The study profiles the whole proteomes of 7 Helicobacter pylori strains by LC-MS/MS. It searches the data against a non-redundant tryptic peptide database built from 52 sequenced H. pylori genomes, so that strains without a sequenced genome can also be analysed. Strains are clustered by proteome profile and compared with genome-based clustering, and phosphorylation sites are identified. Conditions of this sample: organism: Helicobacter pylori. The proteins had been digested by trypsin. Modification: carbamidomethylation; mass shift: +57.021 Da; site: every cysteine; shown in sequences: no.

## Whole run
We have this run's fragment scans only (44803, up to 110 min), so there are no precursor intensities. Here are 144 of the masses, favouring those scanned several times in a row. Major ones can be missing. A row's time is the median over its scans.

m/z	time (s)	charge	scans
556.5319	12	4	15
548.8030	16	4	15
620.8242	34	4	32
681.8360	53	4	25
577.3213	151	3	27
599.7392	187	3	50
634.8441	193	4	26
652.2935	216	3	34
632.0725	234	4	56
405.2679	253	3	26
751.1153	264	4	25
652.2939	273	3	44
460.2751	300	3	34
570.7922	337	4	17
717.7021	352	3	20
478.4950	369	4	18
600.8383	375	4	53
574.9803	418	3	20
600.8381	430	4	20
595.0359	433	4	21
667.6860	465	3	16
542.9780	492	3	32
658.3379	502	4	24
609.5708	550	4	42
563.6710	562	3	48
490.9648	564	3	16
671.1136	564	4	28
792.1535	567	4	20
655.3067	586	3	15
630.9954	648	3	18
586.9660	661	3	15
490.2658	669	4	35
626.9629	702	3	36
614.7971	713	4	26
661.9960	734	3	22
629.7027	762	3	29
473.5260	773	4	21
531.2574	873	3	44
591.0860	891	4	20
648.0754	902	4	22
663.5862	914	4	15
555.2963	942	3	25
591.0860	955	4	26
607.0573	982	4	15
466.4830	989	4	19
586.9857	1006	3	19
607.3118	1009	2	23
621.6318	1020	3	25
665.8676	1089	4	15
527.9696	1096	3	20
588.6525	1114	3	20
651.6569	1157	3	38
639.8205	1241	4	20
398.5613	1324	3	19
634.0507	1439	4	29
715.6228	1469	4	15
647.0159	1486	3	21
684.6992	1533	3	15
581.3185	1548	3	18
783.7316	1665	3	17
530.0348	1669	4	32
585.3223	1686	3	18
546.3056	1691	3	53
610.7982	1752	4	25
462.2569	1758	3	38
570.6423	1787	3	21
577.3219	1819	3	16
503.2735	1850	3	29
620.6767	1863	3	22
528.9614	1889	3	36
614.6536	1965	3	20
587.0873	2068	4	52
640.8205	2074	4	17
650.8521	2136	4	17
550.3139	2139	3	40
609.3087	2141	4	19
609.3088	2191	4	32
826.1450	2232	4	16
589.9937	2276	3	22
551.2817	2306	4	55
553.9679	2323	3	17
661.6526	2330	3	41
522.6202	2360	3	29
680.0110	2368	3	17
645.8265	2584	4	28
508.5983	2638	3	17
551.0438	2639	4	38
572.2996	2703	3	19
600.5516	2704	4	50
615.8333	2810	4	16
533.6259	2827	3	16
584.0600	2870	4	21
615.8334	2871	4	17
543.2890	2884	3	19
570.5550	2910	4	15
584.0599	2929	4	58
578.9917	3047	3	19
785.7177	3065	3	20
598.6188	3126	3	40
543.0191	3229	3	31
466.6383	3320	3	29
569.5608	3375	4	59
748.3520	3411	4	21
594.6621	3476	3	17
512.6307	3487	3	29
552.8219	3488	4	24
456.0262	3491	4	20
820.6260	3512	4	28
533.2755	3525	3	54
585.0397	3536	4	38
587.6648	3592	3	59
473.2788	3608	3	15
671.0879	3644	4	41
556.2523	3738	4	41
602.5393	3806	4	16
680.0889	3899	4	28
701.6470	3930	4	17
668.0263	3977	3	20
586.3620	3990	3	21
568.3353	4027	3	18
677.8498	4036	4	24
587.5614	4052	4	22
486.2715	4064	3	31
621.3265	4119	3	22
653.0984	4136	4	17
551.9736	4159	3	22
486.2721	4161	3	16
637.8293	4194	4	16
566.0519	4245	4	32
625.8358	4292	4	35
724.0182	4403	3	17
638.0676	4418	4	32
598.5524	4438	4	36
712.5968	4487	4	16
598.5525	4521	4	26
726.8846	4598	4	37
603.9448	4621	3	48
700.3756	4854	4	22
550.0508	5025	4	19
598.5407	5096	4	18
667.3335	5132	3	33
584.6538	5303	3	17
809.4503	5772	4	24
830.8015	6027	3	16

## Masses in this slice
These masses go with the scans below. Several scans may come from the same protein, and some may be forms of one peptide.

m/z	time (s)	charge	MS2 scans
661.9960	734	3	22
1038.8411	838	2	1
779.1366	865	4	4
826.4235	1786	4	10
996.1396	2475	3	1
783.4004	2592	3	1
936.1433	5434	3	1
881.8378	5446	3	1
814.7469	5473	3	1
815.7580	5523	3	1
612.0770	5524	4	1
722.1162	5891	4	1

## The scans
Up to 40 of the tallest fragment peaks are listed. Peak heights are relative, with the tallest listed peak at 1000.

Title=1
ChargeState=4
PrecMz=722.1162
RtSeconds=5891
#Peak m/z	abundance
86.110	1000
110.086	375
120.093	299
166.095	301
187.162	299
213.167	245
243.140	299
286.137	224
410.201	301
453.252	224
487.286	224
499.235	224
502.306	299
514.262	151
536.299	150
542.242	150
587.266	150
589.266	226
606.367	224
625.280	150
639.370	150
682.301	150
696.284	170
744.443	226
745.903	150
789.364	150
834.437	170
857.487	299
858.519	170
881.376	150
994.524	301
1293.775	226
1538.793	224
Fragment ions:
y4 502.31
y6 +EI 744.44
y7 +L 857.49
y15 2+ 834.44
b5 589.27
y4-NH3 2+ 243.14
Leading candidate: VMTQEETGQTLIGGM(ox)GELHLEIIVDR
Confidence: possible
Alternative assignments: VM(ox)TQEETGQTLIGGMGELHLEIIVDR - unlikely
Positional isomers that this scan does not fully resolve.
Source protein: Elongation factor G (fusA, P56002), if the peptide is right

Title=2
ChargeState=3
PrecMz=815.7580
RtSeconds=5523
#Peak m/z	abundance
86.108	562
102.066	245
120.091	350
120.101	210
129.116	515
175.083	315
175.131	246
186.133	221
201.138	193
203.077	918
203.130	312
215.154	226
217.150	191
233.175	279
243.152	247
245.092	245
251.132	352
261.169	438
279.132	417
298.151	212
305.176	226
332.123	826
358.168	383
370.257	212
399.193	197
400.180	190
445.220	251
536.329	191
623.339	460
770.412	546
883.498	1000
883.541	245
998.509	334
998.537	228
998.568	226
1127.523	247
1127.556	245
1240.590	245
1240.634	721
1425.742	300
Fragment ions:
y4 536.33
y5 +S 623.34
y6 +F 770.41
y7 +I 883.50
y8 +D 998.54
y9 +E 1127.56
y10 +L 1240.63
y12 +GK 1425.74
Leading candidate: SDELLFMLAGKLEDIFSTLFR
Confidence: probable
Source protein: M3 family oligoendopeptidase (HK440_03115, A0AAE7AN98)

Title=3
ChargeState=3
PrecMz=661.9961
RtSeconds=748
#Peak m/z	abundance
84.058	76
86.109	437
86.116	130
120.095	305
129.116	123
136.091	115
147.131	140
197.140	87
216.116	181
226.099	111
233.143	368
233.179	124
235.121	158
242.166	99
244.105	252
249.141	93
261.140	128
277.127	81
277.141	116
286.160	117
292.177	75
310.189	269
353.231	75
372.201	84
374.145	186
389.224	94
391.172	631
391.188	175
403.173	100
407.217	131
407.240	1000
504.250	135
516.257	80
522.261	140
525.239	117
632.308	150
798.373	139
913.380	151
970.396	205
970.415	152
Fragment ions:
y2 +YK 310.19
y3 +P 407.24
y4 +D 522.26
y6 +FE 798.37
y7 +D 913.38
y8 +G 970.42
b3 +NEF 391.17
b4 +L 504.25
b5 +Q 632.31
y3-H2O 389.22
b3-NH3 374.15
Leading candidate: NEFLQLGVLGDFEDPYK
Confidence: confident
Source protein: Isoleucine--tRNA ligase (ileS, A0AAE7P5F0)

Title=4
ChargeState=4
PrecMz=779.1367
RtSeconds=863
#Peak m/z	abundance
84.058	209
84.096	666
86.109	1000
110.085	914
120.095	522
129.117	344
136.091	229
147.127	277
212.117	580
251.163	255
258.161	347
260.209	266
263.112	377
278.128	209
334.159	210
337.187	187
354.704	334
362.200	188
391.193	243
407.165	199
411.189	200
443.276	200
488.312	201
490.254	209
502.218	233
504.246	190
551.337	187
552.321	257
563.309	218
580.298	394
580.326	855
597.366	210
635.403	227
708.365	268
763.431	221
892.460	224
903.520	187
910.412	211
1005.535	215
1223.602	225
Fragment ions:
y4 488.31
y7 +GAF 763.43
y8 +E 892.46
y9 +I 1005.54
y11 +SM 1223.60
b5 443.28
b6 +H 580.33
b7 +Q 708.37
b7 2+ 354.70
b17 2+ 910.41
b6-NH3 563.31
a6 552.32
Leading candidate: KGVSAHQITTGEACHLEASMIEGAFDLLK
Confidence: probable
Source protein: Hydrogenase/urease maturation factor HypB (hypB, O25560)

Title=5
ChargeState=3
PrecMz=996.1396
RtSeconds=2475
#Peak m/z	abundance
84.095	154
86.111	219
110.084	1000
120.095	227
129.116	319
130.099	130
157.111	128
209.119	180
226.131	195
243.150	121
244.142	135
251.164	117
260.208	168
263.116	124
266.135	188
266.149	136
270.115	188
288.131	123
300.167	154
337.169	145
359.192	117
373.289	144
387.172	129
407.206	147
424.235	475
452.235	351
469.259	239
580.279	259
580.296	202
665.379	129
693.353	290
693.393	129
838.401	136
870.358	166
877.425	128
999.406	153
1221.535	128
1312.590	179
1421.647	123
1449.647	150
Fragment ions:
y3 +LLK 373.29
b5 452.24
b6 +Q 580.28
b7 +I 693.35
b13 1312.59
b14 +H 1449.65
b9-H2O 877.43
a5 424.24
a7 665.38
a14 1421.65
Leading candidate: GVSAHQITTGEACHLEASMIEGAFDLLK at M+1
Confidence: possible
Source protein: Hydrogenase/urease maturation factor HypB (hypB, O25560), if the peptide is right

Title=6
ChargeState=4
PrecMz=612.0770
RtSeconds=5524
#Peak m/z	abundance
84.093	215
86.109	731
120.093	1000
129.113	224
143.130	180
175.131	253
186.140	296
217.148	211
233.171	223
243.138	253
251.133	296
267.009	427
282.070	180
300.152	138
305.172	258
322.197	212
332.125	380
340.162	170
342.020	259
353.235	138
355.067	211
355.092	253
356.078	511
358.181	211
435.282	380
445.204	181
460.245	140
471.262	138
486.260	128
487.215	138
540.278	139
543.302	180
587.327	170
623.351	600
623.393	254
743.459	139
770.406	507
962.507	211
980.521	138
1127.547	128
Same neutral mass as scan 2, at another charge and at about the same time. Shared peaks include scan 2's y5, y6 and y9.
Fragment ions:
y2 +FR 322.20
y3 +L 435.28
y5 +ST 623.35
y6 +F 770.41
y9 +EDI 1127.55
b3 +SDE 332.13
b4 +L 445.20
y2-NH3 305.17
y8-H2O 980.52
b5-H2O 540.28
internal-KLED 486.26
immonium R 129.11
Leading candidate: SDELLFMLAGKLEDIFSTLFR
Confidence: probable
Source protein: M3 family oligoendopeptidase (HK440_03115, A0AAE7AN98)

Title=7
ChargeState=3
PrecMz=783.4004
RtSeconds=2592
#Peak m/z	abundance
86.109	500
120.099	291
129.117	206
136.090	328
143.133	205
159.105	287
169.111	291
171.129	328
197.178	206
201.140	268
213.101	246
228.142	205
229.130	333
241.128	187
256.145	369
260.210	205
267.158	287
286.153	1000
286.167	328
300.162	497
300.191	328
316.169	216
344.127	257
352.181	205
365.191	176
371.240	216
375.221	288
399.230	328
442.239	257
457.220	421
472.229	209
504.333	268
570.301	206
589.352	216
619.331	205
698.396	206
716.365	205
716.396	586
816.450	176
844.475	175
Fragment ions:
y11 2+ 589.35
b3 +IGG 228.14
b5 +ND 457.22
b7 +KM 716.37
Leading candidate: IGGNDKMNGHFIGSILYVLDGK
Confidence: possible
Alternative assignments: WLCAEKNHRGSGHALLELEK - unlikely
More than one sequence is compatible with the scan.
Source protein: DUF262 domain-containing protein (ECC12_06420, A0A438PQP6), if the peptide is right

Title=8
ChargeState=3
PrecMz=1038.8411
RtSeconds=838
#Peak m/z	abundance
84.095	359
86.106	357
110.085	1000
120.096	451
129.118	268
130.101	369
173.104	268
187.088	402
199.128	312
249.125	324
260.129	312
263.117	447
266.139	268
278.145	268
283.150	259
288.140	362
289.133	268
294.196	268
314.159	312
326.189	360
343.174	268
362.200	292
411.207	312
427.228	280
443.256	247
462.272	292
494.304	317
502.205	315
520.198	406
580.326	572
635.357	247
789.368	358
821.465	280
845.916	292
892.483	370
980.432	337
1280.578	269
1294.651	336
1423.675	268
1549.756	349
Fragment ions:
y5 635.36
y8 +EGA 892.48
y12 1294.65
y13 +E 1423.68
b5 443.26
b6 +H 580.33
b8 +QI 821.47
b15 2+ 789.37
b16 2+ +L 845.92
b19-H2O 2+ 980.43
Leading candidate: KGVSAHQITTGEACHLEASMIEGAFDLLK at M+1
Confidence: probable
Source protein: Hydrogenase/urease maturation factor HypB (hypB, O25560)

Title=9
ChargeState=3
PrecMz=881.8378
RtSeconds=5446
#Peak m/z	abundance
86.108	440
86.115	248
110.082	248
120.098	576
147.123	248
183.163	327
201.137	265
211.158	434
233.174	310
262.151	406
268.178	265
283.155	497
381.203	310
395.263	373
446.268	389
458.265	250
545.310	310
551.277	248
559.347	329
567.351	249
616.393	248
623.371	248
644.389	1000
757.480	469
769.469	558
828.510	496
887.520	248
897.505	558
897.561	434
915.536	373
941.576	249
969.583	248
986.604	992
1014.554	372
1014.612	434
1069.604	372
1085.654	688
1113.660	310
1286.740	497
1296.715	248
Fragment ions:
y4 446.27
y5 +I 559.35
y7 +PI 769.47
y9 +TA 941.58
y10 +Q 1069.60
y21 2+ 1085.65
b5 545.31
b6 +V 644.39
b7 +I 757.48
b8 +A 828.51
b9 +S 915.54
b9 2+ 458.27
b10 +V 1014.61
b11 +V 1113.66
b9-H2O 897.51
b13-H2O 1296.72
a6 616.39
a10 986.60
internal-APII 395.26
internal-PIIALD 623.37
Leading candidate: RIGFAVIASVVNSFLQTAPIIALDK
Confidence: confident
Source protein: Cag pathogenicity island protein 7 (cag7, A0A2Z5VEQ1)

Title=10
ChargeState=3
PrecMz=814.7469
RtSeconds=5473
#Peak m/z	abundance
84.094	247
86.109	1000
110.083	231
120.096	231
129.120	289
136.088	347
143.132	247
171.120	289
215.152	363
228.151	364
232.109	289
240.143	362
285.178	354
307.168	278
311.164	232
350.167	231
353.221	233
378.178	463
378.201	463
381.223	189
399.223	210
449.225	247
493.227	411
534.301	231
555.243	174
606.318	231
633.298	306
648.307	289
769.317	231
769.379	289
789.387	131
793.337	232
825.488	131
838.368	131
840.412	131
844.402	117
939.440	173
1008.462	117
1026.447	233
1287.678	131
Fragment ions:
y3 +ACK 378.18
y4 +D 493.23
y6 +YL 769.38
y8 +GI 939.44
y9-H2O 1008.46
b4-NH3 381.22
Leading candidate: GLNILMAFVTNELSGIYLDACK
Confidence: possible
Source protein: Isoleucine--tRNA ligase (ileS, A0AAE7P5F0), if the peptide is right

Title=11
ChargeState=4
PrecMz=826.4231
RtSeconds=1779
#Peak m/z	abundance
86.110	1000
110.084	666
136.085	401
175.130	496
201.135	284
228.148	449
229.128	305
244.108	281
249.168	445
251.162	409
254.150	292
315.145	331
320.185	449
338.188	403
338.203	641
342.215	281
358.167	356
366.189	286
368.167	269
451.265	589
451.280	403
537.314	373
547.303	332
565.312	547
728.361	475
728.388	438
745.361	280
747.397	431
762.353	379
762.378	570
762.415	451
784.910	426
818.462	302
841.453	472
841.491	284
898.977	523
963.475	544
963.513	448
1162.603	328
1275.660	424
Fragment ions:
y7 762.38
y12 2+ 728.39
y13 2+ +L 784.91
y14 2+ +L 841.45
y15 2+ +D 898.98
y16 2+ +E 963.51
b3 +LSH 338.19
b4 +L 451.27
y2-H2O 228.15
y2-NH3 229.13
y7-NH3 745.36
y10-NH3 1162.60
y11-NH3 1275.66
b7-H2O 747.40
b8-H2O 818.46
internal-LYLF 537.31
Leading candidate: LSHLSLNAKDANLEDLLYLFNRPAYANAR
Confidence: probable
Source protein: Outer membrane protein (HGK51_05195, A0ABD7CDV8)

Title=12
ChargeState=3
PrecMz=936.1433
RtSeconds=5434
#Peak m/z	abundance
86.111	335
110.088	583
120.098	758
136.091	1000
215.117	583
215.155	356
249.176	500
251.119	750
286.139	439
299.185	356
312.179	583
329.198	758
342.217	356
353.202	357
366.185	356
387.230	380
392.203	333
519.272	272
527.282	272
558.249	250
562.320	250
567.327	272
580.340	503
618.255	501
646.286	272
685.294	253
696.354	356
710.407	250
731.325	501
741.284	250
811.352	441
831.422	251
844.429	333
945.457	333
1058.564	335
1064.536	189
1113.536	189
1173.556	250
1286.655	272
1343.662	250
Fragment ions:
y3 +PGR 329.20
y5 +CE 618.26
y6 +I 731.33
y6 2+ 366.19
y7 +I 844.43
y8 +T 945.46
y9 +L 1058.56
y10 +D 1173.56
y11 +L 1286.66
y12 +G 1343.66
b7 811.35
y2-NH3 215.12
internal-GLD 286.14
Leading candidate: LYDYAQGILNALQGLDLTIICEPGR
Confidence: probable
Source protein: Diaminopimelate decarboxylase (lysA, B4XMC6)

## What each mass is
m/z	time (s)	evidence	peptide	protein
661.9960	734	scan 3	NEFLQLGVLGDFEDPYK	ileS
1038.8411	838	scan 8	KGVSAHQITTGEACHLEASMIEGAFDLLK at M+1	hypB
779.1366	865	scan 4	KGVSAHQITTGEACHLEASMIEGAFDLLK	hypB
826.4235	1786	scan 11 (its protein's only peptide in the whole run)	LSHLSLNAKDANLEDLLYLFNRPAYANAR	Outer membrane protein (A0ABD7CDV8) (rests on one peptide)
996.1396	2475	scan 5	GVSAHQITTGEACHLEASMIEGAFDLLK at M+1 (uncertain)	hypB, if the peptide is right
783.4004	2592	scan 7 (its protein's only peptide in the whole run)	IGGNDKMNGHFIGSILYVLDGK (uncertain)	DUF262 domain-containing protein (A0A438PQP6), if the peptide is right (rests on one peptide)
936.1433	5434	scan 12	LYDYAQGILNALQGLDLTIICEPGR	lysA
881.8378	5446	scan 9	RIGFAVIASVVNSFLQTAPIIALDK	cag7
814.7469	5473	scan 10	GLNILMAFVTNELSGIYLDACK (uncertain)	ileS, if the peptide is right
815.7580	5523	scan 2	SDELLFMLAGKLEDIFSTLFR	M3 family oligoendopeptidase (A0AAE7AN98)
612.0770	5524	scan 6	SDELLFMLAGKLEDIFSTLFR	M3 family oligoendopeptidase (A0AAE7AN98)
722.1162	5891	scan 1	VMTQEETGQTLIGGM(ox)GELHLEIIVDR (uncertain)	fusA, if the peptide is right